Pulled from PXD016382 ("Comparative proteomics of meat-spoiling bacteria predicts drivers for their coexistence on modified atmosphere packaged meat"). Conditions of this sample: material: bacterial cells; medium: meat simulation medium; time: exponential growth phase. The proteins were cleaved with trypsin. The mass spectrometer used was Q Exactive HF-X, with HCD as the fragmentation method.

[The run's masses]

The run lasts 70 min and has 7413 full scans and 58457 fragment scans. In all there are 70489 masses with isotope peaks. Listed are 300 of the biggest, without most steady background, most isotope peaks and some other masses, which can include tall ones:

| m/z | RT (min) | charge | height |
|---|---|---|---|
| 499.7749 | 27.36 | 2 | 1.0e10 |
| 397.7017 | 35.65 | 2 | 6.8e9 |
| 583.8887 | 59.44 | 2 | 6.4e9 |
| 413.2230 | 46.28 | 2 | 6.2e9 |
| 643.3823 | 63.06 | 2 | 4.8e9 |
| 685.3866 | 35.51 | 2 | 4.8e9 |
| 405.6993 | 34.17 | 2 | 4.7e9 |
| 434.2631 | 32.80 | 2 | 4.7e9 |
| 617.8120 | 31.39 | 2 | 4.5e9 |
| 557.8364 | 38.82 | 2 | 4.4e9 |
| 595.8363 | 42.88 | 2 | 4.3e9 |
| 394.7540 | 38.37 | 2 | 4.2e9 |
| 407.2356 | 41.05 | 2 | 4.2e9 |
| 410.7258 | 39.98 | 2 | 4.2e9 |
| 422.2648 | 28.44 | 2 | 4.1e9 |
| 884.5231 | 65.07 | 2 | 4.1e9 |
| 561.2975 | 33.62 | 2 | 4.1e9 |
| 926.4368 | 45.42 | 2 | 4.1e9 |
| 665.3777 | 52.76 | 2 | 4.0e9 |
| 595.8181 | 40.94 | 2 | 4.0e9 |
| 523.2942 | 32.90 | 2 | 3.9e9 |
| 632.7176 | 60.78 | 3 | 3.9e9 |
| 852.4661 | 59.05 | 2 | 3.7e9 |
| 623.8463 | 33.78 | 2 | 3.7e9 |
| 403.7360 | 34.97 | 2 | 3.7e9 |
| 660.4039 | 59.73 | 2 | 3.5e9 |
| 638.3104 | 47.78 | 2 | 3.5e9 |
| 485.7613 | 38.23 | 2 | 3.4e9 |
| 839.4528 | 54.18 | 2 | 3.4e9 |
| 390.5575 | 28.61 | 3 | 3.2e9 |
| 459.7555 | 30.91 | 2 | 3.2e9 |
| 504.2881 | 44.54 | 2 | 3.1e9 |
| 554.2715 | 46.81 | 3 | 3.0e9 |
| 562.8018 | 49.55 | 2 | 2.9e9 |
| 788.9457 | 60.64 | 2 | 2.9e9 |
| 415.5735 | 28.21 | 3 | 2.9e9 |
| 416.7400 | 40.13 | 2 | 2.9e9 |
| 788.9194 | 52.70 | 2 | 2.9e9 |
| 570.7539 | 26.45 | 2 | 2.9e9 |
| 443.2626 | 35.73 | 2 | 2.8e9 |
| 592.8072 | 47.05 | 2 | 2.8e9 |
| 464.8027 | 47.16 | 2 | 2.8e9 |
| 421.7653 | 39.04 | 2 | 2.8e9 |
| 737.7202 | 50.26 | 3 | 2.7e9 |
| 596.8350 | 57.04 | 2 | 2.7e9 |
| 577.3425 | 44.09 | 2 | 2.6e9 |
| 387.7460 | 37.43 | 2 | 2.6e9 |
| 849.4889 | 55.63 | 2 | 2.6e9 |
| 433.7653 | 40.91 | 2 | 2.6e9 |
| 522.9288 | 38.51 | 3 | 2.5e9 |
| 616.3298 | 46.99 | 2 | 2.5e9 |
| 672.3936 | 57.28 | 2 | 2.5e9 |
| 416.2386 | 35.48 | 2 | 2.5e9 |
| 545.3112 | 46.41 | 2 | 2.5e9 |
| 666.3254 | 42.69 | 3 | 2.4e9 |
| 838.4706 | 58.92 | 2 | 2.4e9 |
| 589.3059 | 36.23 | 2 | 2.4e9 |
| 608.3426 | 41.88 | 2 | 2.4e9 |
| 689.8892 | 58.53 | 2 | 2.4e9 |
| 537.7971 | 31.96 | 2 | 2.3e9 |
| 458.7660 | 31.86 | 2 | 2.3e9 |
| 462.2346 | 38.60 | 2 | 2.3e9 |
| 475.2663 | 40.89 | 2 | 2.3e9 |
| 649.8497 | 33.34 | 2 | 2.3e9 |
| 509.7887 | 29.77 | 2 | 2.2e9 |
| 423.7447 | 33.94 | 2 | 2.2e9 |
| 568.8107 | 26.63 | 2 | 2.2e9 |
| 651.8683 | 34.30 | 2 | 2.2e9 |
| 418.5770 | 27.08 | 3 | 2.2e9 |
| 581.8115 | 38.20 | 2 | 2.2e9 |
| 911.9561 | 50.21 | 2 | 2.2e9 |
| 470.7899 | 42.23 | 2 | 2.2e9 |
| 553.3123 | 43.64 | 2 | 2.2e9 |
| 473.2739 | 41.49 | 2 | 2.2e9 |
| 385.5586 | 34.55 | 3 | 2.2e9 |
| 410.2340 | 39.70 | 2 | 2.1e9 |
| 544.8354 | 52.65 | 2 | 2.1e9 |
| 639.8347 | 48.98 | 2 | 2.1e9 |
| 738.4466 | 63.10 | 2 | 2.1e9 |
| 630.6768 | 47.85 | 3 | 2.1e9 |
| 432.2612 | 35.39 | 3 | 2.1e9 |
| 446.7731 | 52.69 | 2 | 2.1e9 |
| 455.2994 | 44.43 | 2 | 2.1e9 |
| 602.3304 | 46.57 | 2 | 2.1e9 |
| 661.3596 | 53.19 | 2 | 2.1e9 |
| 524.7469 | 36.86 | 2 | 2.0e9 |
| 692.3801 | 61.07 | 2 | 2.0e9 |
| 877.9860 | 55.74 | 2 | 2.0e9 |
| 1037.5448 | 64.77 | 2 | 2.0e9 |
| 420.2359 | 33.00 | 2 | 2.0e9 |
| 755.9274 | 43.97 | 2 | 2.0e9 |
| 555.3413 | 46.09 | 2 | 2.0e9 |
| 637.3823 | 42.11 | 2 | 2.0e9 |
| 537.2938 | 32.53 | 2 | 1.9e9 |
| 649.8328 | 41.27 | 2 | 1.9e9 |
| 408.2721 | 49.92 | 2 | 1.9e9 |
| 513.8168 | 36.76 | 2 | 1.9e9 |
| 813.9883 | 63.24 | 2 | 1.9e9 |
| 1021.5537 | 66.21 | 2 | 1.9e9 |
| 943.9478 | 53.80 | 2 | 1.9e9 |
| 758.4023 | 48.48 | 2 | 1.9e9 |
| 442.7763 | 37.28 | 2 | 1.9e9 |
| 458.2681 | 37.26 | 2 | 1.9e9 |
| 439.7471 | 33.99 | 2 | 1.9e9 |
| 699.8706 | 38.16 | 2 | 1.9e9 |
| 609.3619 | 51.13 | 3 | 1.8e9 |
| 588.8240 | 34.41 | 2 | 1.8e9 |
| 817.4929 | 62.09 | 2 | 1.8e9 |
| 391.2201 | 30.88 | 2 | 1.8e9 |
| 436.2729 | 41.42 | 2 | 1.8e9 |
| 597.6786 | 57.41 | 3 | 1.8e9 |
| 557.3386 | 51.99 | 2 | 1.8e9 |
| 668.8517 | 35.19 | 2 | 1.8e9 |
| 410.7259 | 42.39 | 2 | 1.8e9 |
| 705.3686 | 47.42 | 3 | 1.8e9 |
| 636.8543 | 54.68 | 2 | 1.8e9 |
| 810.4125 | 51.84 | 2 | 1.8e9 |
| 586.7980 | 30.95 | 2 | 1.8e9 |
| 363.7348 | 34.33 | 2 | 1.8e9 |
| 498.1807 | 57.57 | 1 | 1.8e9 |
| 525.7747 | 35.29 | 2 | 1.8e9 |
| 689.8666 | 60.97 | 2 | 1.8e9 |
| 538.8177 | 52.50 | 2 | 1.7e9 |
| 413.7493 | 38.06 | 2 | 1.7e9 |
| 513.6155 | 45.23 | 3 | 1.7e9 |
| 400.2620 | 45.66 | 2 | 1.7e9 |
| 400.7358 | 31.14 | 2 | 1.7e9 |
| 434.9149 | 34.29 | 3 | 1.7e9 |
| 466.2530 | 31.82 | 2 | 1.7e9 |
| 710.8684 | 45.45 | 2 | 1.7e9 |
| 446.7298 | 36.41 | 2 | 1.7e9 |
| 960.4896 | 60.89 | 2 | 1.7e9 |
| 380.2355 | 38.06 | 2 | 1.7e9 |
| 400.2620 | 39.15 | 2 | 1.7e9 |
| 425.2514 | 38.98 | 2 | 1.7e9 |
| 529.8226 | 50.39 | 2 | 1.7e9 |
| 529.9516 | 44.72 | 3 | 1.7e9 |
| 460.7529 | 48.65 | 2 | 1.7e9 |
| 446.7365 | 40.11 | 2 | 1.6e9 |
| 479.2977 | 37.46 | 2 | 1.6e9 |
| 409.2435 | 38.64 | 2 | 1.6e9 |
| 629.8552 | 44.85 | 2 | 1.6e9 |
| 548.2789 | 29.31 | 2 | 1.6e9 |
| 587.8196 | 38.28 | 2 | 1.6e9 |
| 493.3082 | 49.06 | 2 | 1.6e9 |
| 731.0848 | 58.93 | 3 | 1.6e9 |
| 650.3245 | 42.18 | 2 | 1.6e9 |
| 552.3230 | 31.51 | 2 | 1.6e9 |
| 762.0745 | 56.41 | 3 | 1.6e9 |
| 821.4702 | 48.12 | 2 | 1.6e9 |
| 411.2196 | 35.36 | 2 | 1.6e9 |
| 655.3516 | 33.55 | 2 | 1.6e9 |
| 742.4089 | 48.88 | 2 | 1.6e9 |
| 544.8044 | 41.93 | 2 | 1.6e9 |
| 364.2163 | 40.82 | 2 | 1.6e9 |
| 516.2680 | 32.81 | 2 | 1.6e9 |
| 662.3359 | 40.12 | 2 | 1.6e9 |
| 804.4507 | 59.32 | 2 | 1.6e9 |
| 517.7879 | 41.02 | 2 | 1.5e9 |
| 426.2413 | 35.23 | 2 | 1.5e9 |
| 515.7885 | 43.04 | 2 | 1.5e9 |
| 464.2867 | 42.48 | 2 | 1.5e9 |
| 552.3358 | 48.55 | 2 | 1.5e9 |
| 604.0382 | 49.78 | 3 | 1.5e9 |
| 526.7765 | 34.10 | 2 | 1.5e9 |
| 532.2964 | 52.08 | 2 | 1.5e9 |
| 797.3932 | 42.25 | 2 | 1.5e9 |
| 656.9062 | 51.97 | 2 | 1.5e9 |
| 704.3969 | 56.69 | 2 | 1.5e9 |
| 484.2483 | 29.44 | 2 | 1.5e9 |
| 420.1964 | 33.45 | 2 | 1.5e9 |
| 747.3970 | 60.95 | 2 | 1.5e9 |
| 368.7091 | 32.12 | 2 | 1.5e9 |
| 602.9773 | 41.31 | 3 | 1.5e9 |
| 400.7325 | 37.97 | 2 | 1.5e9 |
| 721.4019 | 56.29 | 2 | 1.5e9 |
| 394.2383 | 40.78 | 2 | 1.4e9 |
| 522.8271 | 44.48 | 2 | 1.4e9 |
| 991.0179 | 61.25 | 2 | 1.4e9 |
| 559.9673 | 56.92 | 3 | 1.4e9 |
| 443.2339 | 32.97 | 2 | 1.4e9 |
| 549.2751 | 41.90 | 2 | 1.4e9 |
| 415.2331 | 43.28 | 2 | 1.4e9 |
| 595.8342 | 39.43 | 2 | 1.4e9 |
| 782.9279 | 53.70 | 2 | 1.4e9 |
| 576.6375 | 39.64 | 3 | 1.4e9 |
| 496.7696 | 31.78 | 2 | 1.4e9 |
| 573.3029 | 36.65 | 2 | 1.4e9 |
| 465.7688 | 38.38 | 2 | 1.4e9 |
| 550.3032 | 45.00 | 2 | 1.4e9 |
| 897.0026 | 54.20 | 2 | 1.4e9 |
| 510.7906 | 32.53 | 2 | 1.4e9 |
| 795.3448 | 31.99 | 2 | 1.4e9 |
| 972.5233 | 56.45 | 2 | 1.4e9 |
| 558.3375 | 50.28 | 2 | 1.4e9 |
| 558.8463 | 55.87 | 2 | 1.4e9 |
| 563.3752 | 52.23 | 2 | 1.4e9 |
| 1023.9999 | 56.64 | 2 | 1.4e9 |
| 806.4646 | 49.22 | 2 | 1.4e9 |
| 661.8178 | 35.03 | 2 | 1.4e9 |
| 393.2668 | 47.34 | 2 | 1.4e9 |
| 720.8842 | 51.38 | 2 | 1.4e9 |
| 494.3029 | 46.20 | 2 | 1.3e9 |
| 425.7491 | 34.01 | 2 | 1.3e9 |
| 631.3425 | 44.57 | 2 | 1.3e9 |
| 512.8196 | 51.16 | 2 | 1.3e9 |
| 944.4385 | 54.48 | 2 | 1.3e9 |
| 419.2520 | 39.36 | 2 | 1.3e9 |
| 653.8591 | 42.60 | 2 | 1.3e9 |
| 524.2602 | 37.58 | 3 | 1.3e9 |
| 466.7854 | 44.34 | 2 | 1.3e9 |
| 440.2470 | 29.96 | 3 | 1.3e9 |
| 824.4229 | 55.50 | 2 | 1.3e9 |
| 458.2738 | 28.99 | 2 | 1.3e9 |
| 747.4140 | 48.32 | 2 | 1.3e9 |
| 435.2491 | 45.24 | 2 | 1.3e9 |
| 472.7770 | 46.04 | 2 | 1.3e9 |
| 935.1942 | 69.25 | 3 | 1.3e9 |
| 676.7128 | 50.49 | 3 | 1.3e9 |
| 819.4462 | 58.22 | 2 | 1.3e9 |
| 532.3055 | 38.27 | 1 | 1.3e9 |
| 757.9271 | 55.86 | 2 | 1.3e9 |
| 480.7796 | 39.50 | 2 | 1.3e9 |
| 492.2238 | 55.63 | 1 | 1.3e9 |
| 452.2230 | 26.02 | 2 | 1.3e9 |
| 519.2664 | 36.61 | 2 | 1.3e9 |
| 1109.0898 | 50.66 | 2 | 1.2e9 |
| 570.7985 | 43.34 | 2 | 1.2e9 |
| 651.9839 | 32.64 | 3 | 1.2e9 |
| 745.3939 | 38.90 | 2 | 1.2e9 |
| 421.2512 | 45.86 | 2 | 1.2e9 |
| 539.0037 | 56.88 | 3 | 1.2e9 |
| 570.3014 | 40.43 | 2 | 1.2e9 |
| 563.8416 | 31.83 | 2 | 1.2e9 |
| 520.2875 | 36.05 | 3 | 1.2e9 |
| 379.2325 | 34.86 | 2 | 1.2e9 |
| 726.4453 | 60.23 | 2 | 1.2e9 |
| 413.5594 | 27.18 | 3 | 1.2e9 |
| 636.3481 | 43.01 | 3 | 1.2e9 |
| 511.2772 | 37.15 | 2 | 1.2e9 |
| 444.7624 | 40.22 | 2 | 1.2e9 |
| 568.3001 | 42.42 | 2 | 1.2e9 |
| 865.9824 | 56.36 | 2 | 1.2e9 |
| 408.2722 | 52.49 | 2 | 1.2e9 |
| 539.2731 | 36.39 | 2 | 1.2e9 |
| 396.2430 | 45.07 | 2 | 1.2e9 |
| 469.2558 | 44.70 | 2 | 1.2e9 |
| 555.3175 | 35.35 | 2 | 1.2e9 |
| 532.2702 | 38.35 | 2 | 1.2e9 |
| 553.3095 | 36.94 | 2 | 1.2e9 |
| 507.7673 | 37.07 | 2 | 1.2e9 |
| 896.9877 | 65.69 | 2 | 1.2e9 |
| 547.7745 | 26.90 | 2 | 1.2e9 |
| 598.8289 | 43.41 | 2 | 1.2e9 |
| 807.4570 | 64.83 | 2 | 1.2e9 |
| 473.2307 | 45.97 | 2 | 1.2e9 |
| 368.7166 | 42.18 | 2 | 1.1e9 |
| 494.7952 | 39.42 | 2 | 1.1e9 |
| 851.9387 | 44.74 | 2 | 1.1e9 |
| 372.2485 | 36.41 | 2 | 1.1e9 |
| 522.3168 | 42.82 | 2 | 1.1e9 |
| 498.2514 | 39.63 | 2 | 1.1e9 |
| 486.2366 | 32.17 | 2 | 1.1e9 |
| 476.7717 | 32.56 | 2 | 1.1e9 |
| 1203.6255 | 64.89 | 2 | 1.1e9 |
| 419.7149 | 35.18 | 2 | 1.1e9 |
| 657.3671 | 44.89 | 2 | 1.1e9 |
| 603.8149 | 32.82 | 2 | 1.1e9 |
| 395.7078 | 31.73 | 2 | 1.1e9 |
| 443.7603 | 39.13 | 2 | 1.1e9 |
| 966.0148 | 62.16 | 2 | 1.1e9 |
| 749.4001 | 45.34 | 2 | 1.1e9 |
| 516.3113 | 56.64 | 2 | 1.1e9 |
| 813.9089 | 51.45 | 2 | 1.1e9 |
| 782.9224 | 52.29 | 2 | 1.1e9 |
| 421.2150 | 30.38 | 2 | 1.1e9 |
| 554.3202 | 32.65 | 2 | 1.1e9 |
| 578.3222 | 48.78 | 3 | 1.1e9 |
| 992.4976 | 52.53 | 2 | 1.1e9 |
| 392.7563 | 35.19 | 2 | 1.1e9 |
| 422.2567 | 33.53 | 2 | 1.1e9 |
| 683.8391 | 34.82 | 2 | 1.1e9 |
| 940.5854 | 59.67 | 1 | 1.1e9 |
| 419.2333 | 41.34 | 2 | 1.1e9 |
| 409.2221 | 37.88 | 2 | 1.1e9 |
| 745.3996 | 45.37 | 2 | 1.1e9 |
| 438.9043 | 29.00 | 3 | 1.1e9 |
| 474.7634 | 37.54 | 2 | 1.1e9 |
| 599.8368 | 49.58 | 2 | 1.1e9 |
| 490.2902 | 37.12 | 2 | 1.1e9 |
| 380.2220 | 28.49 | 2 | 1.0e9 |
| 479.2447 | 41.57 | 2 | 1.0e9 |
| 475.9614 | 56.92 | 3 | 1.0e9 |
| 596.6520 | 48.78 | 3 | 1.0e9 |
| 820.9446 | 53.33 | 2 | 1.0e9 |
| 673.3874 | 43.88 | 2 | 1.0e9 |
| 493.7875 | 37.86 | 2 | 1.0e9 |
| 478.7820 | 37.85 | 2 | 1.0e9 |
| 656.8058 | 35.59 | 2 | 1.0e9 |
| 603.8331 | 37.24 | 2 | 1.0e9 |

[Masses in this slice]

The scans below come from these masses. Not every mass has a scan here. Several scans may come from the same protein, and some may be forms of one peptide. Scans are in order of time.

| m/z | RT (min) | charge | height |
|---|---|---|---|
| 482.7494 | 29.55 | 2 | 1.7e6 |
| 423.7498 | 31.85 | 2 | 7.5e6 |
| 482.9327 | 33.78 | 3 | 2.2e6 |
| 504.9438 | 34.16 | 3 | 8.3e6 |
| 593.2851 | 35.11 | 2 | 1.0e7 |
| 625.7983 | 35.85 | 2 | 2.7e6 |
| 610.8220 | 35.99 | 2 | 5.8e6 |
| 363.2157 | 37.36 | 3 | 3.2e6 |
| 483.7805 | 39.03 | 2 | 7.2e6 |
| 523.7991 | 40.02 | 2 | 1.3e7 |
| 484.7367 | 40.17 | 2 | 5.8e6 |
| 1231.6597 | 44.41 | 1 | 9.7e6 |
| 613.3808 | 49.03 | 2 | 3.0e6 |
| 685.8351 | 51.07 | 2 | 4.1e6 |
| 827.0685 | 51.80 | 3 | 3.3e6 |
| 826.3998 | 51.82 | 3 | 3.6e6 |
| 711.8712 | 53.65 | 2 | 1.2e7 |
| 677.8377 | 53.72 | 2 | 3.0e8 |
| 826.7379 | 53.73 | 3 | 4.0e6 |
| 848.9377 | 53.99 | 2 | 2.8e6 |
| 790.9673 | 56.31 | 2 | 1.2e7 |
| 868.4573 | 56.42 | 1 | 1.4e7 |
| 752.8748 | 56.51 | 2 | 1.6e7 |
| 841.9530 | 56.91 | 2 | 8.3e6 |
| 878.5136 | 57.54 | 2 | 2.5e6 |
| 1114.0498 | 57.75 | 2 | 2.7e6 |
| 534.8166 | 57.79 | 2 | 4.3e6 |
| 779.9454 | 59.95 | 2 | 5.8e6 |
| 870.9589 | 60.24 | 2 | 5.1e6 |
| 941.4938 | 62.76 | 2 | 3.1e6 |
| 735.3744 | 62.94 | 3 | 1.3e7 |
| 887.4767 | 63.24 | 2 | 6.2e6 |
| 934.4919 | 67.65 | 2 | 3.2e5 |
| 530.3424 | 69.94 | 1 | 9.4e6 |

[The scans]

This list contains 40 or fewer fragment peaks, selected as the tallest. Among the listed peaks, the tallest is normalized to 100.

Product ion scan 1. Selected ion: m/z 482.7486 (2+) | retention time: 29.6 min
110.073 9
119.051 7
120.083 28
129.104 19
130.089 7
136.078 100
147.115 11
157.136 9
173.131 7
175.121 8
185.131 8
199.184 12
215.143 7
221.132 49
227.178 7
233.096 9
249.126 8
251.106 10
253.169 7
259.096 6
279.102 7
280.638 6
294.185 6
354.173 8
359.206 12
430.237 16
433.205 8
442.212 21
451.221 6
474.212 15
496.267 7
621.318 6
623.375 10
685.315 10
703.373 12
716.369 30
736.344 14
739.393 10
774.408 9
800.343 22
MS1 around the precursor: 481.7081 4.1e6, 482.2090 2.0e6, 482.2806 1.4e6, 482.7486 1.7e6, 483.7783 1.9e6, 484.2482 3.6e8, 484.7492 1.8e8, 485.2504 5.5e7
Best match: TFGASAPGEK
Est. probability: 40%
Other possibilities: none in contention
Assigned peaks:
a2: 221.132
y8: 716.369
immonium F: 120.083
b9-H2O: 800.343
y4: 430.237
y1: 147.115
b2: 249.126
y1-NH3: 130.089

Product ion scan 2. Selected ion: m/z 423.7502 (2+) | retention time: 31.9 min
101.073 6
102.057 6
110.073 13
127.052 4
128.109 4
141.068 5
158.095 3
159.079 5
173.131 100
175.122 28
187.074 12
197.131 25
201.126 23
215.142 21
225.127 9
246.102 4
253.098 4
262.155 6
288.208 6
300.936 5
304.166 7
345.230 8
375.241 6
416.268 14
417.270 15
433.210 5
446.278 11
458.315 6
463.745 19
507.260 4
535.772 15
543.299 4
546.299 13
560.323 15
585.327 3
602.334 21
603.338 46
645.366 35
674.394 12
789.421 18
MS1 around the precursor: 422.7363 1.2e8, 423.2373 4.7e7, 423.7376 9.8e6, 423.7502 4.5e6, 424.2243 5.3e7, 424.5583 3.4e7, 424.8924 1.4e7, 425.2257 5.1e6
Best match: TVVIEER via the M+1 peak
Est. probability: 98%
Other possibilities: none in contention
Assigned peaks:
a2: 173.131
y5: 645.366
y1: 175.122
b2: 201.126
y4: 546.299
y2: 304.166
immonium E: 102.057
y3: 433.210
y1-NH3: 158.095

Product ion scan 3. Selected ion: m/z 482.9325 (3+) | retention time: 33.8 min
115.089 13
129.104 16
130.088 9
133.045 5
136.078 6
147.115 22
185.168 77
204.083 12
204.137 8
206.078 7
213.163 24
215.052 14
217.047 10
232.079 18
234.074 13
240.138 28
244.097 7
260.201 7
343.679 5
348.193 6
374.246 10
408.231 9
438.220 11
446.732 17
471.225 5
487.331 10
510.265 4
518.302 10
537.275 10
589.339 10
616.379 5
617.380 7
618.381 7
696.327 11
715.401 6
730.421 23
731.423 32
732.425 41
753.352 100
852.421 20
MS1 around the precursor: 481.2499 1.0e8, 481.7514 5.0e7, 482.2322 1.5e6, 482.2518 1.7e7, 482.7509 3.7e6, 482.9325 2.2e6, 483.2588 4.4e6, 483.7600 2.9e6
Best match: KQQEETLAGLGSGK via the M+1 peak
Est. probability: 90%
Other possibilities: none in contention
Assigned peaks:
b2-NH3: 240.138
y1: 147.115
y1-H2O: 129.104
y7: 589.339
y6: 518.302
y1-NH3: 130.088
y2: 204.137
y4: 348.193

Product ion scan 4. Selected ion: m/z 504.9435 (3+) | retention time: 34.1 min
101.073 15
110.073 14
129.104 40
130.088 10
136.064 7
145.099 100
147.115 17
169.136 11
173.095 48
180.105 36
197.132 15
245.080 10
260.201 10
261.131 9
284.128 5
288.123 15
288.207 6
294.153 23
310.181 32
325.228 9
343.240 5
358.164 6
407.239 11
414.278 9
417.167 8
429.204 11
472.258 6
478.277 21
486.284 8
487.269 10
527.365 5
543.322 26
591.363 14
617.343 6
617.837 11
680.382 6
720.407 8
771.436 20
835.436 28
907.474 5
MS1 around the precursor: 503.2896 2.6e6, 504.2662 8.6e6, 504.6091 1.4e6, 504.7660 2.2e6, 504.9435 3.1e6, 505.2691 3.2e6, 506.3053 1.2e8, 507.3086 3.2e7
Best match: LM(ox)QTTQLHPGELK via the M+1 peak
Est. probability: 90%
Other possibilities: none in contention
Assigned peaks:
y1-H2O: 129.104
y5: 543.322
y1: 147.115
immonium Q: 101.073
b2-CH4SO: 197.132
immonium H: 110.073
y11-NH3++: 617.837
y2: 260.201
y1-NH3: 130.088
b2: 261.131
y6: 680.382
y11-H2O++: 617.343

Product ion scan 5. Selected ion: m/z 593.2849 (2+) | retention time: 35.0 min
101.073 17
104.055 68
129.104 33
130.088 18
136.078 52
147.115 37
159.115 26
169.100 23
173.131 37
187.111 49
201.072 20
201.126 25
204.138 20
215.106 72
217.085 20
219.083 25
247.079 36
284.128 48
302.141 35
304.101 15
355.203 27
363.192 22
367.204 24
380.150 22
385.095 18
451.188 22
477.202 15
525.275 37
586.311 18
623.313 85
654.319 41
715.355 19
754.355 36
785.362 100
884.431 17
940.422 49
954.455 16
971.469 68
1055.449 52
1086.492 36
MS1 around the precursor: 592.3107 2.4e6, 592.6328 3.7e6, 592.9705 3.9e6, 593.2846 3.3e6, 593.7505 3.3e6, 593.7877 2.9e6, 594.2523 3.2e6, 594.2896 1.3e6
Best match: VDSVMEGTYGK
Est. probability: 99%
Other possibilities: none in contention
Assigned peaks:
y7: 785.362
b2: 215.106
y9: 971.469
immonium M: 104.055
immonium Y: 136.078
a2: 187.111
b3-H2O: 284.128
y6: 654.319
y1: 147.115
y5: 525.275
y10: 1086.492
b3: 302.141
y1-H2O: 129.104
y3: 367.204
internal EGTY: 451.188
y2: 204.138
y1-NH3: 130.088
y8: 884.431
Likely interfering peptide: MDGEMPYTDK, 2+, precursor 593.75. Ions: b2 247.079, b3 304.101, y3 363.192, y5 623.313, y6 754.355, y8 940.422, y9 1055.449

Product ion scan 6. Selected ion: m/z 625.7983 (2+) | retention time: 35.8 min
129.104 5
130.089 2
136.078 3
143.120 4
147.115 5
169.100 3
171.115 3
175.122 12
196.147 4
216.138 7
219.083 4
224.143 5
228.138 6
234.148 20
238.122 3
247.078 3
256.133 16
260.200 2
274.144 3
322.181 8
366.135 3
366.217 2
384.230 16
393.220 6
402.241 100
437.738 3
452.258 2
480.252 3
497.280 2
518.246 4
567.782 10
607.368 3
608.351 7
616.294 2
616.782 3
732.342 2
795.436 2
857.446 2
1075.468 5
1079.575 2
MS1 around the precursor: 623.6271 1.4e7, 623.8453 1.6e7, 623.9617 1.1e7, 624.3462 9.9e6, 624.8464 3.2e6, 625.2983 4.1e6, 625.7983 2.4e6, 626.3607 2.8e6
Best match: DMESIRPMDR via the M+1 peak
Est. probability: 99%
Other possibilities: none in contention
Assigned peaks:
y1: 175.122
y9++: 567.782
b9: 1075.468
y4: 518.246
a2: 219.083
p-NH3++: 616.782
y7++: 437.738
b2: 247.078
y7-NH3: 857.446
p-H2O++: 616.294
b6: 732.342

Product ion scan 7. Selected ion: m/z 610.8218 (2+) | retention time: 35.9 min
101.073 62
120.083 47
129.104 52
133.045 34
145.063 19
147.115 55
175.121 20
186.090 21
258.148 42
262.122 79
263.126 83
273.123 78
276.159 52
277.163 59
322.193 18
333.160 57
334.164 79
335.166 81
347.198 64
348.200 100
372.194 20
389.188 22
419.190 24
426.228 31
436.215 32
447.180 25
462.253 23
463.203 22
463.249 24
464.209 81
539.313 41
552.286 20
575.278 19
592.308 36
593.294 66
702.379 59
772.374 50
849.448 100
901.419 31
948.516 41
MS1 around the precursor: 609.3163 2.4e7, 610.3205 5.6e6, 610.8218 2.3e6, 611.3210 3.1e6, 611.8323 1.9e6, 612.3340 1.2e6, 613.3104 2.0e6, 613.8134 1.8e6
Best match: SGQVFYLHNR
Est. probability: 99%
Other possibilities: none in contention
Assigned peaks:
y6: 849.448
b3: 273.123
immonium Q: 101.073
y5: 702.379
immonium F: 120.083
y4: 539.313
y7: 948.516
y3: 426.228
y1: 175.121
b4: 372.194
b2: 145.063

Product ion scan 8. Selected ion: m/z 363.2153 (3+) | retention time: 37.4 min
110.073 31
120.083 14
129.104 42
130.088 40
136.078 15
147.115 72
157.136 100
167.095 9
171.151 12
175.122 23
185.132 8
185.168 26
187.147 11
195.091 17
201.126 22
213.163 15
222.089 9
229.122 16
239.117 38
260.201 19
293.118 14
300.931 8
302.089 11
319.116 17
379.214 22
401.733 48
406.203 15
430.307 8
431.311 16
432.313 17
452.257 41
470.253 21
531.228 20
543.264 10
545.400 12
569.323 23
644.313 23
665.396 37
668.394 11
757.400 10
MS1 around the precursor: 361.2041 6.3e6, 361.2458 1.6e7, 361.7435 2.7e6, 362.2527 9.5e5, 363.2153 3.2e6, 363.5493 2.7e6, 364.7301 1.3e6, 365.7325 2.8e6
Best match: AITHYEIIK
Est. probability: 99%
Other possibilities: none in contention
Assigned peaks:
a2: 157.136
y1: 147.115
y6++: 401.733
y1-H2O: 129.104
y7++: 452.257
y1-NH3: 130.088
internal TH: 239.117
y5: 665.396
immonium H: 110.073
internal THYE: 531.228
y2: 260.201
immonium Y: 136.078
internal YEI: 406.203
internal YE: 293.118
y3++: 187.147
internal HYEI: 543.264
b2: 185.132

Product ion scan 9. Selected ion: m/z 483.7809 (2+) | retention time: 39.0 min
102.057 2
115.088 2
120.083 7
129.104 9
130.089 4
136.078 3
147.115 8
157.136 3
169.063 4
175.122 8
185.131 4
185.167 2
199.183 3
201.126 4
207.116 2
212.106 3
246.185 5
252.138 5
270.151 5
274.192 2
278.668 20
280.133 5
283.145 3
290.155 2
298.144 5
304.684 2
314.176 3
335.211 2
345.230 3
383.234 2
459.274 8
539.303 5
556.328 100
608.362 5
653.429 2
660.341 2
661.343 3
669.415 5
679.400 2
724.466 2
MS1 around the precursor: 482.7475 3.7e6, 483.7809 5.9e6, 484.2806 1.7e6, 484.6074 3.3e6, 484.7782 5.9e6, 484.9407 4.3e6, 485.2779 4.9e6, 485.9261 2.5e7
Best match: (pyro)-ESVLPNAVR
Est. probability: 70%
Other possibilities: none in contention
Assigned peaks:
y5: 556.328
y5++: 278.668
y1: 175.122
y4: 459.274
y6: 669.415
y5-NH3: 539.303
b3: 298.144
b3-H2O: 280.133
y5-NH3++: 270.151
internal PNA: 283.145
y3: 345.230
internal PN: 212.106
immonium E: 102.057
y2: 274.192
y6++: 335.211

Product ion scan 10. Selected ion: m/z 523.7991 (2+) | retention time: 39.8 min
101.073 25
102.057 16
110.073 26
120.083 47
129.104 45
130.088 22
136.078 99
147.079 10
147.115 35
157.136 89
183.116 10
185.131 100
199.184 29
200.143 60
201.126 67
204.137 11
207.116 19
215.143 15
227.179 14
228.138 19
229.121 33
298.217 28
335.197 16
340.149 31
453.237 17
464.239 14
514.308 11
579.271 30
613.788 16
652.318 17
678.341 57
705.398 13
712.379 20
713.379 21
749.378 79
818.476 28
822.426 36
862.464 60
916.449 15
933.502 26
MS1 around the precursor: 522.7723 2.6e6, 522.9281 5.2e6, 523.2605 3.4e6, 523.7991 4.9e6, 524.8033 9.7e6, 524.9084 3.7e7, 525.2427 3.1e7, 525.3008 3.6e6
Best match: LALAVDETSK
Est. probability: 99%
Other possibilities: none in contention
Assigned peaks:
b2: 185.131
a2: 157.136
y7: 749.378
y8: 862.464
y6: 678.341
y1-H2O: 129.104
y1: 147.115
y5: 579.271
b3: 298.217
y9: 933.502
y1-NH3: 130.088
y3: 335.197
immonium E: 102.057
y4: 464.239

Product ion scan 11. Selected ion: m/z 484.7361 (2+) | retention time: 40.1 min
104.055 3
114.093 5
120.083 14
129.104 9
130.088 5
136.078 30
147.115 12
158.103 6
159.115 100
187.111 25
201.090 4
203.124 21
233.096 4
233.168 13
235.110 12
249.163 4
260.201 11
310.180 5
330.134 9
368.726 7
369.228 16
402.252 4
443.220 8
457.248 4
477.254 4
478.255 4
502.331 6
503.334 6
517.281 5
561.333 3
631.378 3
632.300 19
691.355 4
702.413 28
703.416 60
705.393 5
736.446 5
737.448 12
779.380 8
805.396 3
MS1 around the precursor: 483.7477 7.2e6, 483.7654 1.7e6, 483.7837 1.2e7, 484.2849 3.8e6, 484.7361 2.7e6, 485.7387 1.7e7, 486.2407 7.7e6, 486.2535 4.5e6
Best match: YNAYFYK
Est. probability: 99%
Other possibilities: none in contention
Assigned peaks:
immonium Y: 136.078
immonium F: 120.083
y1: 147.115
y1-H2O: 129.104
y1-NH3: 130.088
y2: 310.180
y5: 691.355
y3: 457.248
y6: 805.396

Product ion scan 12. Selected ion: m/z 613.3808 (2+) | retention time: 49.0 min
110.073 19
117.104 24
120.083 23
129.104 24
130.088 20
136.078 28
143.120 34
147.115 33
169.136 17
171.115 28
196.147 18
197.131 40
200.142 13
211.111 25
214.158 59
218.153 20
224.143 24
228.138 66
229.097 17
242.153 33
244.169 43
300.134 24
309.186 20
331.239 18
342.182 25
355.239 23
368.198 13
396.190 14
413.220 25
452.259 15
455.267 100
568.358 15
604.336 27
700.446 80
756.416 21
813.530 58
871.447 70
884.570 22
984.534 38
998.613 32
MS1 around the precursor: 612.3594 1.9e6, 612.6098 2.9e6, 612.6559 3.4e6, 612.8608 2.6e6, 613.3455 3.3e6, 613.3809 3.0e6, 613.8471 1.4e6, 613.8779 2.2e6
Best match: INNALGQALLAK
Est. probability: 90%
Other possibilities: none in contention
Assigned peaks:
y7: 700.446
b2: 228.138
y8: 813.530
y1: 147.115
internal ALG: 242.153
y10: 998.613
b2-NH3: 211.111
b4: 413.220
b3: 342.182
internal NNA: 300.134
y1-H2O: 129.104
y9: 884.570
y2: 218.153
y1-NH3: 130.088
y3: 331.239
b4-NH3: 396.190
a2: 200.142

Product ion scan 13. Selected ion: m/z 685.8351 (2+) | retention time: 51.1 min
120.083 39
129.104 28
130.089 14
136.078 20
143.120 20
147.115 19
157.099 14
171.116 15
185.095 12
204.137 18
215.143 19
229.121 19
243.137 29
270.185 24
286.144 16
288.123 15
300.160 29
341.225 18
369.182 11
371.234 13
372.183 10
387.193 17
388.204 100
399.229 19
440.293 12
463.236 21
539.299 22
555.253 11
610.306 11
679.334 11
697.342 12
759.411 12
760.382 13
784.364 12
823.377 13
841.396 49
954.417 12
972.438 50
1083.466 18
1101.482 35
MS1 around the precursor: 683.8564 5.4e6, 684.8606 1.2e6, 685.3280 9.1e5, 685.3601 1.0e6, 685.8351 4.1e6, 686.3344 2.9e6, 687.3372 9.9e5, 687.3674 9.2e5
Best match: VGIEMGSSFGW(ox)GK
Est. probability: 75%
Other possibilities: none in contention
Assigned peaks:
y3-H2O: 388.204
y9: 972.438
y8: 841.396
immonium F: 120.083
y10: 1101.482
internal GIE: 300.160
internal IE: 243.137
a2: 129.104
b3: 270.185
y4: 463.236
internal GI-CO: 143.120
y1: 147.115
b4: 399.229
internal IE-CO: 215.143
y10-H2O: 1083.466
y2: 204.137
internal GI: 171.116
b2: 157.099
y1-NH3: 130.089
y8-H2O: 823.377
a4: 371.234
y6: 697.342
y5: 610.306
y6-H2O: 679.334

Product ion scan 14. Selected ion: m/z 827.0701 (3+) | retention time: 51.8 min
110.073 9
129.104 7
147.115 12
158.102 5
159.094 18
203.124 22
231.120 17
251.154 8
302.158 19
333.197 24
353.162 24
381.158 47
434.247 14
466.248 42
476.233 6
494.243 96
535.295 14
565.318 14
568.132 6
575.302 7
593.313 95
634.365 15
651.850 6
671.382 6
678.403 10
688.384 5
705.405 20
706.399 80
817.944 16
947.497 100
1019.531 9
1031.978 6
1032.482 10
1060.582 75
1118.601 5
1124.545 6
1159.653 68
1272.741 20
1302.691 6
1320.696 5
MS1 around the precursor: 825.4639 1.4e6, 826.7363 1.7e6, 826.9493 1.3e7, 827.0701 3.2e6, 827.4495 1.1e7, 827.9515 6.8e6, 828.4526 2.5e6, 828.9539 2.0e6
Best match: MVALGEM(ox)GLDYHWDTAPEAVQK via the M+2 peak
Est. probability: 40%
Other possibilities: MVALGEMGLDYHW(ox)DTAPEAVQK via the M+2 peak (15%)
Positional isomers that this scan does not fully resolve.
Assigned peaks under the best match:
a2: 203.124
b3: 302.158
immonium W: 159.094
b2: 231.120
y1: 147.115
y18++ M+1: 1032.482
immonium H: 110.073
y1-H2O: 129.104
y6: 671.382
y18++: 1031.978

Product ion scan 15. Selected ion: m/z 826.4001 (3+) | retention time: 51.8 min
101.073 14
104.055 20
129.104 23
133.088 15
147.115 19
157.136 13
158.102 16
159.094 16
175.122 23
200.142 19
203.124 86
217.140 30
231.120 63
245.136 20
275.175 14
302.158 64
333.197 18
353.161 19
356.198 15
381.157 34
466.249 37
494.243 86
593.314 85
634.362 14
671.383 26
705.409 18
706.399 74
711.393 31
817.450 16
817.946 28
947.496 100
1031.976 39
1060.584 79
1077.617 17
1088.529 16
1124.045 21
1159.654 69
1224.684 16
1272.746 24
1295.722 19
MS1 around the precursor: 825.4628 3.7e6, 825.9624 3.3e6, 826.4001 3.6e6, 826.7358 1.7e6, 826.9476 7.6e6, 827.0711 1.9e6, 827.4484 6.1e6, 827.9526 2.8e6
Best match: MVALGEM(ox)GLDYHWDTAPEAVQK
Est. probability: 90%
Other possibilities: none in contention
Assigned peaks:
a2: 203.124
b3: 302.158
b2: 231.120
y18++: 1031.976
y6: 671.383
y1-H2O: 129.104
y20++: 1124.045
immonium M: 104.055
y1: 147.115
y19++: 1088.529
immonium W: 159.094
immonium Q: 101.073
y2: 275.175
Likely interfering peptide: AGDHLVLPTDVTTWK, 2+, precursor 826.95. Ions: y2 333.197, b4 381.157, b5 494.243, b6 593.314, y5 634.362, b7 706.399, y8 947.496, y9 1060.584, y10 1159.654, y11 1272.746

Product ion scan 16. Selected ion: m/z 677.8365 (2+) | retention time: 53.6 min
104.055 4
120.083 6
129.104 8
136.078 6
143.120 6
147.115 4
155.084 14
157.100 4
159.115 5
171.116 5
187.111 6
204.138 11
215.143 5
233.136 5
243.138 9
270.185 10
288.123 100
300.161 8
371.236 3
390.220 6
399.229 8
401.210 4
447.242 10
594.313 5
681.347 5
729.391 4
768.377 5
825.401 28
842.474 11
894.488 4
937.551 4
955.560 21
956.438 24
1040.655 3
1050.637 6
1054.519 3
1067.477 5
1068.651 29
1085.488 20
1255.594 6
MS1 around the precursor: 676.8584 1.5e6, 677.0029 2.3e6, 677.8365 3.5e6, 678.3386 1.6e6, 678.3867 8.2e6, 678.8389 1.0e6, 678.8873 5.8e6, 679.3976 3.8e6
Best match: VGIEMGSSFGWGK
Est. probability: 99%
Other possibilities: none in contention
Assigned peaks:
y8: 825.401
y9: 956.438
y10: 1085.488
y2: 204.138
y4: 447.242
b3: 270.185
internal IE: 243.138
a2: 129.104
internal GIE: 300.161
b4: 399.229
y3: 390.220
internal GI-CO: 143.120
immonium F: 120.083
y12: 1255.594
y2-NH3: 187.111
internal GI: 171.116
y6: 681.347
internal IE-CO: 215.143
y10-H2O: 1067.477
y7: 768.377
y5: 594.313
b2: 157.100
immonium M: 104.055
y1: 147.115
a4: 371.236

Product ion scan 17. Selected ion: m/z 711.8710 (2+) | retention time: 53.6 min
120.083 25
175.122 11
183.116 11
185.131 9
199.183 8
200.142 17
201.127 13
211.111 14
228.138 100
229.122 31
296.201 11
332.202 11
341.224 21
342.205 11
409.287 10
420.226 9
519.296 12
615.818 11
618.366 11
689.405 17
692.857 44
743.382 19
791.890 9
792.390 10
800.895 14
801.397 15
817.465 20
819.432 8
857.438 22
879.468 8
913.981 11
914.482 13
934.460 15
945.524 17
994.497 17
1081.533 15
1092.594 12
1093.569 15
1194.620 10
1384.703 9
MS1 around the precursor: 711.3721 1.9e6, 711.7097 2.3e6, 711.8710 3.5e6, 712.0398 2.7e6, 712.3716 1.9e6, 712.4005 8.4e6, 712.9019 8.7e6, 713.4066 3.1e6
Best match: VELFDTEVDSIR
Est. probability: 75%
Other possibilities: VELFDTEVDSLR (10%)
I/L variants: identical fragment masses.
Assigned peaks under the best match:
b2: 229.122
immonium F: 120.083
y8: 934.460
y9: 1081.533
b2-H2O: 211.111
a2: 201.127
b3: 342.205
y1: 175.122
y10: 1194.620
y7: 819.432
Likely interfering peptide: LAFFQQAVVASSR, 2+, precursor 712.40. Ions: b2 185.131, b3 332.202, y4 420.226, y5 519.296, y6 618.366, y7 689.405, y8 817.465, y9 945.524, y10 1092.594

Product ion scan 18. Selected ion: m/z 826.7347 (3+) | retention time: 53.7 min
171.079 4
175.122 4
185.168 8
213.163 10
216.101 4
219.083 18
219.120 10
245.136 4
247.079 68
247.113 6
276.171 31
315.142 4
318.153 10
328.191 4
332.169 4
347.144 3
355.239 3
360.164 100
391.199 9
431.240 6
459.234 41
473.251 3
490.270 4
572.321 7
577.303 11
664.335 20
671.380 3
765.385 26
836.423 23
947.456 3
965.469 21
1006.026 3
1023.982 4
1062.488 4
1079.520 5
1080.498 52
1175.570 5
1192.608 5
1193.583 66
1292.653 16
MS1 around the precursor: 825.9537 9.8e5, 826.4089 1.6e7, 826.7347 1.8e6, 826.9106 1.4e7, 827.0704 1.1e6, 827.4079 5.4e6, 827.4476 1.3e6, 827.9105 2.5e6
Best match: M(ox)VALGEMGLDYHWDTAPEAVQK via the M+1 peak
Est. probability: 30%
Other possibilities: none in contention
Assigned peaks:
y19++: 1080.498
a2: 219.120
b3: 318.153
b2: 247.113
b4: 431.240
y18++: 1023.982
y6: 671.380

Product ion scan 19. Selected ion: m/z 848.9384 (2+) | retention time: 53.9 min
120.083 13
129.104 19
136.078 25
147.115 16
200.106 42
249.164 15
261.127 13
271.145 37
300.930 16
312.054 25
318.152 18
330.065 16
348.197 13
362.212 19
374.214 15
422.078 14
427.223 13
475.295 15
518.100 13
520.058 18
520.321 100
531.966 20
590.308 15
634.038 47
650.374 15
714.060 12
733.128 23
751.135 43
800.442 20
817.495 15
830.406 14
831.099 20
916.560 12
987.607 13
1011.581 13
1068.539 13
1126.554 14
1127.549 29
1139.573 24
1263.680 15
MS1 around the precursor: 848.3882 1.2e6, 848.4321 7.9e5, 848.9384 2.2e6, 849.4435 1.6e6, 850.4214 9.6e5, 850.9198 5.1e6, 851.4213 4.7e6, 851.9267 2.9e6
Best match: AQAYEM(ox)AVQTIIGSAK
Est. probability: 90%
Other possibilities: none in contention
Assigned peaks:
b2: 200.106
b3: 271.145
immonium Y: 136.078
y4: 362.212
y1-H2O: 129.104
internal M(ox)AV: 318.152
y1: 147.115
y5: 475.295
y8: 817.495
y12: 1263.680
y10: 987.607
y9: 916.560

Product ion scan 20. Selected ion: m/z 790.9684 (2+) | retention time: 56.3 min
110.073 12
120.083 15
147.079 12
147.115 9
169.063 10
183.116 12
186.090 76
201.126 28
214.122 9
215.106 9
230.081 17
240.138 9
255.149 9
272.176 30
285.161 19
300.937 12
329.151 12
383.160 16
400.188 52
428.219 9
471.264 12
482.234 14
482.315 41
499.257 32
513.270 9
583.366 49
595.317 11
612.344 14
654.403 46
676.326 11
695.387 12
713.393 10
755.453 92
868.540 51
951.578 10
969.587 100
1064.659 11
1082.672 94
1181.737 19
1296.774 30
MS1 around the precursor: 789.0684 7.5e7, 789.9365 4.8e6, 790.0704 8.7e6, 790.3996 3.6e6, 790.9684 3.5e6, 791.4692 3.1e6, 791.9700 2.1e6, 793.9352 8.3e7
Best match: ANVDVLTLTATPIPR
Est. probability: 99%
Other possibilities: none in contention
Assigned peaks:
y9: 969.587
y10: 1082.672
y7: 755.453
b2: 186.090
b4: 400.188
y8: 868.540
y5: 583.366
y6: 654.403
y4: 482.315
b5: 499.257
y2: 272.176
y12: 1296.774
b3: 285.161
y11: 1181.737
b4-NH3: 383.160
b6: 612.344
b5-NH3: 482.234
b7-H2O: 695.387
a5: 471.264
internal NVD: 329.151
y10-H2O: 1064.659
b6-NH3: 595.317
b7: 713.393
y9-H2O: 951.578
b2-NH3: 169.063
y2-NH3: 255.149
internal NVDV: 428.219
internal VD: 215.106
internal NV: 214.122

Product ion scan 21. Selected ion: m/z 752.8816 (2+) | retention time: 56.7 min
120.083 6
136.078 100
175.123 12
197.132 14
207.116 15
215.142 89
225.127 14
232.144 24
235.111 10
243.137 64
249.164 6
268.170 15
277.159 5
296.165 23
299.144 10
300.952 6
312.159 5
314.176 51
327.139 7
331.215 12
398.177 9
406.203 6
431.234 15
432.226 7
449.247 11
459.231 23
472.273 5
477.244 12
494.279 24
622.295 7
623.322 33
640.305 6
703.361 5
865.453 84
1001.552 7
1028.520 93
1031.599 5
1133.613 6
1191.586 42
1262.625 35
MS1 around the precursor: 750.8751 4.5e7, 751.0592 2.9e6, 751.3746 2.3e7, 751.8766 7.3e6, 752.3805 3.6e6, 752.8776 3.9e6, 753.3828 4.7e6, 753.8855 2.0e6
Best match: ELAYYLEEYVGR
Est. probability: 99%
Other possibilities: none in contention
Assigned peaks:
immonium Y: 136.078
y8: 1028.520
a2: 215.142
y7: 865.453
b2: 243.137
b3: 314.176
y9: 1191.586
y10: 1262.625
y5: 623.322
y4: 494.279
y2: 232.144
b3-H2O: 296.165
b4-H2O: 459.231
internal AY-CO: 207.116
b2-H2O: 225.127
y1: 175.123
b4: 477.244
y3: 331.215
a4: 449.247
internal YY-CO: 299.144
internal AY: 235.111
internal AYY: 398.177
internal YY: 327.139
b5-H2O: 622.295
internal YLE: 406.203
internal YL-CO: 249.164
b5: 640.305
internal YL: 277.159

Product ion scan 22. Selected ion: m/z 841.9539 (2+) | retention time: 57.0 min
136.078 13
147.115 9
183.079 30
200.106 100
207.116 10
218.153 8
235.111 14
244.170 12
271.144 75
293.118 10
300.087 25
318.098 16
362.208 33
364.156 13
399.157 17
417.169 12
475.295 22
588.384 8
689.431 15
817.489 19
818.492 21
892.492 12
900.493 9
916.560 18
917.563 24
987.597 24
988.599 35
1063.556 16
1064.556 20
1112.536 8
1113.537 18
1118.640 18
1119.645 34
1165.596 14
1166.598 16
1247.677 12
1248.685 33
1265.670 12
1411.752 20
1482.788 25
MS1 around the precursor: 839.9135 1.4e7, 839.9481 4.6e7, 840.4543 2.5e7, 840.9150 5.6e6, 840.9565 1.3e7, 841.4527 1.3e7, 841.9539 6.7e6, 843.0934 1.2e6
Best match: AQAYEMAVQTIIGSAK via the M+2 peak
Est. probability: 99%
Other possibilities: none in contention
Assigned peaks:
b2: 200.106
b3: 271.144
y10 M+1: 988.599
y11 M+1: 1119.645
y12 M+1: 1248.685
y4: 362.208
b2-NH3: 183.079
y9 M+1: 917.563
y10: 987.597
y5: 475.295
y8 M+1: 818.492
y8: 817.489
y9: 916.560
y11: 1118.640
y7: 689.431
internal AY: 235.111
internal AYE: 364.156
immonium Y: 136.078
y12: 1247.677
internal AY-CO: 207.116
internal YE: 293.118
y1: 147.115
y6: 588.384
y2: 218.153

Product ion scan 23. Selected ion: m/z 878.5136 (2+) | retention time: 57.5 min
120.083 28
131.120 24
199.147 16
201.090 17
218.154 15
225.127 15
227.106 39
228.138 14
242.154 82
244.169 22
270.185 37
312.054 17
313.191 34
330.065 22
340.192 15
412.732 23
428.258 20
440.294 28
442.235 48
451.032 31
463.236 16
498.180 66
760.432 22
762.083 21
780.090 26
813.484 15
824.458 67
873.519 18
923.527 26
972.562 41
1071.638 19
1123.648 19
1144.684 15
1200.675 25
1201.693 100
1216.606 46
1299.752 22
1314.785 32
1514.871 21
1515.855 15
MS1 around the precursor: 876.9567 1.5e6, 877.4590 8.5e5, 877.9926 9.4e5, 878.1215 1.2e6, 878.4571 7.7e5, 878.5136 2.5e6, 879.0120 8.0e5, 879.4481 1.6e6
Best match: LQAEIGGTLLSNIEVAK
Est. probability: 90%
Other possibilities: none in contention
Assigned peaks:
y12: 1201.693
b2: 242.154
b4: 442.235
b3: 313.191
y13: 1314.785
y7: 760.432
y15: 1514.871
y4-H2O: 428.258
y8: 873.519
b2-NH3: 225.127
y11: 1144.684
y2: 218.154
internal IGG: 228.138
Likely interfering peptide: LGEGVVEVGGLAVIGTER, 2+, precursor 877.99. Ions: y10 972.562, y11 1071.638, y12 1200.675, y13 1299.752

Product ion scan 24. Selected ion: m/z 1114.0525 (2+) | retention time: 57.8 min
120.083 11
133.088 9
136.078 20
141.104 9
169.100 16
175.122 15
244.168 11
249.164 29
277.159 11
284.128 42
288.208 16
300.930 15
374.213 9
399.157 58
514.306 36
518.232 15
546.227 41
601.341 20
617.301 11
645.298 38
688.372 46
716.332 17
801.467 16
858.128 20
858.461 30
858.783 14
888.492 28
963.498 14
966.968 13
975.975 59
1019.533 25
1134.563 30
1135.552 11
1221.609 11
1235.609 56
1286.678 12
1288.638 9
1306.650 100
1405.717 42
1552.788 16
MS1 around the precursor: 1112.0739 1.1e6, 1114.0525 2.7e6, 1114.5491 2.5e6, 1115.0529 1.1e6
Best match: LYPADDFVATDMSISSPELR
Est. probability: 99%
Other possibilities: none in contention
Assigned peaks:
y12: 1306.650
y18++: 975.975
internal PADD: 399.157
y11: 1235.609
y6: 688.372
y13: 1405.717
internal PAD: 284.128
internal PADDF: 546.227
internal PADDFV: 645.298
y4: 514.306
y10: 1134.563
a2: 249.164
y8: 888.492
y9: 1019.533
immonium Y: 136.078
y5: 601.341
y2: 288.208
y14: 1552.788
internal PA: 169.100
y1: 175.122
y18-H2O++: 966.968
b2: 277.159
immonium F: 120.083
y12-H2O: 1288.638
b3: 374.213
internal PA-CO: 141.104

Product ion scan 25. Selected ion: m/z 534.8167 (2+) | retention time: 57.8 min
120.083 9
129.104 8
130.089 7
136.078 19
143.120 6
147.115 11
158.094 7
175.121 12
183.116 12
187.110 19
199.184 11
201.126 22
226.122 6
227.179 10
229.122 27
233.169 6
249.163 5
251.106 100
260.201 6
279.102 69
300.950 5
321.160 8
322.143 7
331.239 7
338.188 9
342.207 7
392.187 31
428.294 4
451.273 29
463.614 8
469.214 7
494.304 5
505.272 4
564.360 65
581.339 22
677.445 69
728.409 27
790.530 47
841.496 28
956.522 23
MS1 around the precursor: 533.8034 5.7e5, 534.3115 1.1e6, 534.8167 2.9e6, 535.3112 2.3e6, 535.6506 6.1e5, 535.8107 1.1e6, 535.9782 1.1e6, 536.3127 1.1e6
Best match: DYLLIIYR
Est. probability: 99%
Other possibilities: none in contention
Assigned peaks:
a2: 251.106
y5: 677.445
b2: 279.102
y4: 564.360
y6: 790.530
b3: 392.187
y3: 451.273
immonium Y: 136.078
y1: 175.121
internal LL-CO: 199.184
internal LL: 227.179
y2: 338.188
y2-NH3: 321.160
y1-NH3: 158.094
b4: 505.272

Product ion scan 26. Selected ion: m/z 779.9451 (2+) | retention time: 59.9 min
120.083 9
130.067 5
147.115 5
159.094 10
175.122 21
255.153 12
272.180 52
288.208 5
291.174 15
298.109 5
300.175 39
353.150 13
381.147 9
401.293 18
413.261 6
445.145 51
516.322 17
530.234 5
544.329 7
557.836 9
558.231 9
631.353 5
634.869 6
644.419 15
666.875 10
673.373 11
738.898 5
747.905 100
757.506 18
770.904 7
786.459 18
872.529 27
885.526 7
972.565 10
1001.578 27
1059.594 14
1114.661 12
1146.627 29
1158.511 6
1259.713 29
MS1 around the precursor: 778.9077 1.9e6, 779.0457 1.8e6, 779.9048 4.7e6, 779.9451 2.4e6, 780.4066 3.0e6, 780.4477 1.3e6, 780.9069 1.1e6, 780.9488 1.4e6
Best match: WLLSSSVIEQLQR
Est. probability: 98%
Other possibilities: none in contention
Assigned peaks:
a2: 272.180
b2: 300.175
y11: 1259.713
y10: 1146.627
y1: 175.122
y6: 786.459
y9: 1059.594
y5: 673.373
y8: 972.565
immonium W: 159.094
y7: 885.526
y4: 544.329
b3: 413.261

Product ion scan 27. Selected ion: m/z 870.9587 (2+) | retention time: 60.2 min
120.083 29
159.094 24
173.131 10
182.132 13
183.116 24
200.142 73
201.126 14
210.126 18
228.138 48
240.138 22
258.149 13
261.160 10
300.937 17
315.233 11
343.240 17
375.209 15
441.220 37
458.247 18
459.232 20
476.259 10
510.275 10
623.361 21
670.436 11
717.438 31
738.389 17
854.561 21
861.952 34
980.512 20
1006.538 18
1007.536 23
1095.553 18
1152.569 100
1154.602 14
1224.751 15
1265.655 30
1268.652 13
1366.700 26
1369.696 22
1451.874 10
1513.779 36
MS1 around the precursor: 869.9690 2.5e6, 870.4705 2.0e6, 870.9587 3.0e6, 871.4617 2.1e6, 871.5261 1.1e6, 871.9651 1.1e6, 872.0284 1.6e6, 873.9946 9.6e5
Best match: QVFTIGDEIDLTSFR
Est. probability: 99%
Other possibilities: none in contention
Assigned peaks:
y10: 1152.569
a2: 200.142
b2: 228.138
y13: 1513.779
p-H2O++: 861.952
y11: 1265.655
immonium F: 120.083
y12: 1366.700
y5: 623.361
y8: 980.512
b4-NH3: 459.232
b4-H2O: 458.247
b2-H2O: 210.126
y9: 1095.553
y6: 738.389
b3: 375.209
y4: 510.275
b4: 476.259

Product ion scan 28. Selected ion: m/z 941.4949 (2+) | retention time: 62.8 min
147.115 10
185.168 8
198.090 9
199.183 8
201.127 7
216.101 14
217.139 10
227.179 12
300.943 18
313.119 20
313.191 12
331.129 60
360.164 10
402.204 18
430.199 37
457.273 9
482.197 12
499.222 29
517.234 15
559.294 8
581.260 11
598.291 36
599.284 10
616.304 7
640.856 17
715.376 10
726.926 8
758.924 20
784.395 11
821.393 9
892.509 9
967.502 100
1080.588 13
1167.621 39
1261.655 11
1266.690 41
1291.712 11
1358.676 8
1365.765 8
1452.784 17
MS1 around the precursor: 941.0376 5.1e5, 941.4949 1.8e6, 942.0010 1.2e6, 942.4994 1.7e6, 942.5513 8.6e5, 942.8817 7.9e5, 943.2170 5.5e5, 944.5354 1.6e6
Best match: (cam)-GTDVSVVSIPSFNLFDK
Est. probability: 70%
Other possibilities: none in contention
Assigned peaks:
y8: 967.502
b3: 331.129
y11: 1266.690
y10: 1167.621
b4: 430.199
b6-H2O: 598.291
b5-H2O: 499.222
b3-H2O: 313.119
a4: 402.204
y13: 1452.784
b5: 517.234
b2: 216.101
y9: 1080.588
b8-H2O: 784.395
y1: 147.115
b7: 715.376
b2-H2O: 198.090
y12: 1365.765
internal PSFNL: 559.294
b6: 616.304
internal SI: 201.127

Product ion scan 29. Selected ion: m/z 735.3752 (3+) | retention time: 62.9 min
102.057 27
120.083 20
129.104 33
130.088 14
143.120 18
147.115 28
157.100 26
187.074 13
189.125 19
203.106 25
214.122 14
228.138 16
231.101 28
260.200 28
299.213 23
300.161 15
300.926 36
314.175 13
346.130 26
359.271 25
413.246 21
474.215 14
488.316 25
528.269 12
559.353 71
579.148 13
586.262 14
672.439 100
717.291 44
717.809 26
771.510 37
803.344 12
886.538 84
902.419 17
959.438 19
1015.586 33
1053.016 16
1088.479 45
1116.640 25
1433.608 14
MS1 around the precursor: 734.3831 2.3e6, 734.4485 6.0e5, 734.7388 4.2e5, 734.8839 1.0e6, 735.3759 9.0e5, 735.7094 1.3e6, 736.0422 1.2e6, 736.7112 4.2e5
Best match: VGGIMHC(cam)FGETEDVLAEVLK
Est. probability: 99%
Other possibilities: none in contention
Assigned peaks:
y6: 672.439
y8: 886.538
y5: 559.353
b10: 1088.479
y7: 771.510
y9: 1015.586
a2: 129.104
y1: 147.115
internal ET: 231.101
y2: 260.200
immonium E: 102.057
internal TED: 346.130
b2: 157.100
y4: 488.316
y10: 1116.640
internal ET-CO: 203.106
y3: 359.271
internal VLAE: 413.246
immonium F: 120.083
b9: 959.438
b8: 902.419
internal GGI: 228.138
y19++: 1053.016
internal AEV: 300.161
b13: 1433.608
b11-H2O++: 586.262
b3: 214.122
y1-NH3: 130.088
internal LAE: 314.175
internal GE: 187.074

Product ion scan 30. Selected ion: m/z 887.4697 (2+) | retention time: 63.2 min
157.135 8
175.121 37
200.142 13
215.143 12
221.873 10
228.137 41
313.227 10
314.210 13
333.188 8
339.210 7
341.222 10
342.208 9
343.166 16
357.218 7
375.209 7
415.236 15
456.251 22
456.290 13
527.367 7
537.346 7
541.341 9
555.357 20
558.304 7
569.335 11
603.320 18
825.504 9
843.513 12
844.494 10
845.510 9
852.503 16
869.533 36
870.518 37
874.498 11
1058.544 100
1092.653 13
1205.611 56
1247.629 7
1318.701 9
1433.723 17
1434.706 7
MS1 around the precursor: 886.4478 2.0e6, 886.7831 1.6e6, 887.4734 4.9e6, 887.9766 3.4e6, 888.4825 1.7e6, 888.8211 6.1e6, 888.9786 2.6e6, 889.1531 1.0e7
Best match: GGIIDIFPMTETNPLR
Est. probability: 90%
Other possibilities: none in contention
Assigned peaks:
y9: 1058.544
y10: 1205.611
b3: 228.137
y1: 175.121
b5: 456.251
y12: 1433.723
a3: 200.142
b6: 569.335
a4: 313.227
b4: 341.222
a6: 541.341
internal IID: 342.208
y11: 1318.701

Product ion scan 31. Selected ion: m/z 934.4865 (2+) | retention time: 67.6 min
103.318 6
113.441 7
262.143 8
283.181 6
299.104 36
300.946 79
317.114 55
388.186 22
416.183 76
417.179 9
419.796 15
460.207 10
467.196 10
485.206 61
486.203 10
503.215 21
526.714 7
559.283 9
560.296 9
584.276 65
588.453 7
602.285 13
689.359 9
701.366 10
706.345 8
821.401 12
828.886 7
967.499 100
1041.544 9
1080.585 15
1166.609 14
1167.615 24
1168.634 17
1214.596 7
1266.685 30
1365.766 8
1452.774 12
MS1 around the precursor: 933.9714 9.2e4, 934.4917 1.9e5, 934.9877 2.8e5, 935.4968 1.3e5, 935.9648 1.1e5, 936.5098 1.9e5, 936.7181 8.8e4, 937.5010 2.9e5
Best match: (carb)-GTDVSVVSIPSFNLFDK
Est. probability: 90%
Other possibilities: none in contention
Assigned peaks:
y8: 967.499
b4: 416.183
b6-H2O: 584.276
b5-H2O: 485.206
b3: 317.114
b3-H2O: 299.104
y11: 1266.685
y10: 1167.615
a4: 388.186
b5: 503.215
y9: 1080.585
b6: 602.285
y13: 1452.774
y2: 262.143
y12: 1365.766

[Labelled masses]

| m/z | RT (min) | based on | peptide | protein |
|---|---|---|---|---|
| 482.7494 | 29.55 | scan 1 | TFGASAPGEK (only a guess) | tkt, if the peptide is right |
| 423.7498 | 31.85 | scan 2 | TVVIEER via the M+1 peak | proC |
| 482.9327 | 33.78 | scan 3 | KQQEETLAGLGSGK via the M+1 peak | mfd |
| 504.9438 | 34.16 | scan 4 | LM(ox)QTTQLHPGELK via the M+1 peak | proC |
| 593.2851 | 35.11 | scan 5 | VDSVMEGTYGK | RNA pseudouridylate synthase (A0A1D2LPP1) |
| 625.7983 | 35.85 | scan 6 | DMESIRPMDR via the M+1 peak | mfd |
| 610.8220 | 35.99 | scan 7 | SGQVFYLHNR | mfd |
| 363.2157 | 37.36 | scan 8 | AITHYEIIK | RNA pseudouridylate synthase (A0A1D2LPP1) |
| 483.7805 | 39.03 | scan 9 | (pyro)-ESVLPNAVR (uncertain) | tkt, if the peptide is right |
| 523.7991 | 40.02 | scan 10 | LALAVDETSK | RNA pseudouridylate synthase (A0A1D2LPP1) |
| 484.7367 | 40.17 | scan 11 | YNAYFYK | mfd |
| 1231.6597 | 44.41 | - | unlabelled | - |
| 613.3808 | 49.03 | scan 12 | INNALGQALLAK | trpB |
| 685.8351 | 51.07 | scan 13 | VGIEMGSSFGW(ox)GK (uncertain) | tkt, if the peptide is right |
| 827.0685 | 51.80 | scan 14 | MVALGEM(ox)GLDYHWDTAPEAVQK via the M+2 peak (only a guess) | TatD family deoxyribonuclease (A0A1D2KFH0), if the peptide is right |
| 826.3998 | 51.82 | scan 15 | MVALGEM(ox)GLDYHWDTAPEAVQK | TatD family deoxyribonuclease (A0A1D2KFH0) |
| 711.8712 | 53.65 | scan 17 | VELFDTEVDSIR (I or L uncertain) | mfd |
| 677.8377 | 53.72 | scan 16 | VGIEMGSSFGWGK | tkt |
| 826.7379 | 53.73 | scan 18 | M(ox)VALGEMGLDYHWDTAPEAVQK via the M+1 peak (only a guess) | TatD family deoxyribonuclease (A0A1D2KFH0), if the peptide is right |
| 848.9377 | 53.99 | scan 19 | AQAYEM(ox)AVQTIIGSAK | proC |
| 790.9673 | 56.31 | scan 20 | ANVDVLTLTATPIPR | mfd |
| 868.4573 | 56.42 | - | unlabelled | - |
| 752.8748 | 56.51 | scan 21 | ELAYYLEEYVGR | trpB |
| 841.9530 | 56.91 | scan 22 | AQAYEMAVQTIIGSAK via the M+2 peak | proC |
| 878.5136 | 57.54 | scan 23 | LQAEIGGTLLSNIEVAK | proC |
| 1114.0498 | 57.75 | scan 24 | LYPADDFVATDMSISSPELR | mfd |
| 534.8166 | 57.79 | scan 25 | DYLLIIYR | mfd |
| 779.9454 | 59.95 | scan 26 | WLLSSSVIEQLQR | RNA pseudouridylate synthase (A0A1D2LPP1) |
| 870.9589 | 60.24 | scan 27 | QVFTIGDEIDLTSFR | mfd |
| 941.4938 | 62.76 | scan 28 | (cam)-GTDVSVVSIPSFNLFDK (uncertain) | tkt, if the peptide is right |
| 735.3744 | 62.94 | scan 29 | VGGIMHC(cam)FGETEDVLAEVLK | TatD family deoxyribonuclease (A0A1D2KFH0) |
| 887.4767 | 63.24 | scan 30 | GGIIDIFPMTETNPLR | mfd |
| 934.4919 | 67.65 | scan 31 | (carb)-GTDVSVVSIPSFNLFDK | tkt |
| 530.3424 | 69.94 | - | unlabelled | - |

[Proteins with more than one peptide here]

- Scans 2, 4, 19, 22 and 23: 4 peptides of Pyrroline-5-carboxylate reductase (proC, A0A1D2LJ51). These scans cover residues 44-60, 157-163 and 198-226 of its 265 residues.
- Scans 3, 6, 7, 11, 17, 20, 24, 25, 27 and 30: 10 peptides of Transcription-repair-coupling factor (mfd, A0A2X0SDE7). These scans cover residues 82-101, 141-155, 179-206, 287-293, 531-538, 639-648, 714-727, 771-785 and 833-842 of its 1178 residues.
- Scans 5, 8, 10 and 26: 4 peptides of RNA pseudouridylate synthase (BTBSAS_90089, A0A1D2LPP1). These scans cover residues 26-38, 101-110, 174-184 and 203-211 of its 284 residues.
- Scans 12 and 21: 2 peptides of Tryptophan synthase beta chain (trpB, A0A1D2K6U1). These scans cover residues 47-58 and 92-103 of its 399 residues.
- Scans 15 and 29: 2 peptides of TatD family deoxyribonuclease (CNY62_06120, A0A1D2KFH0). These scans cover residues 87-108 and 148-167 of its 258 residues. Scans 14 and 18 may belong here too.
- Scans 16 and 31: 2 peptides of Transketolase (tkt, A0A1D2K664). These scans cover residues 576-592 and 610-622 of its 663 residues. Scans 1, 9, 13 and 28 may belong here too.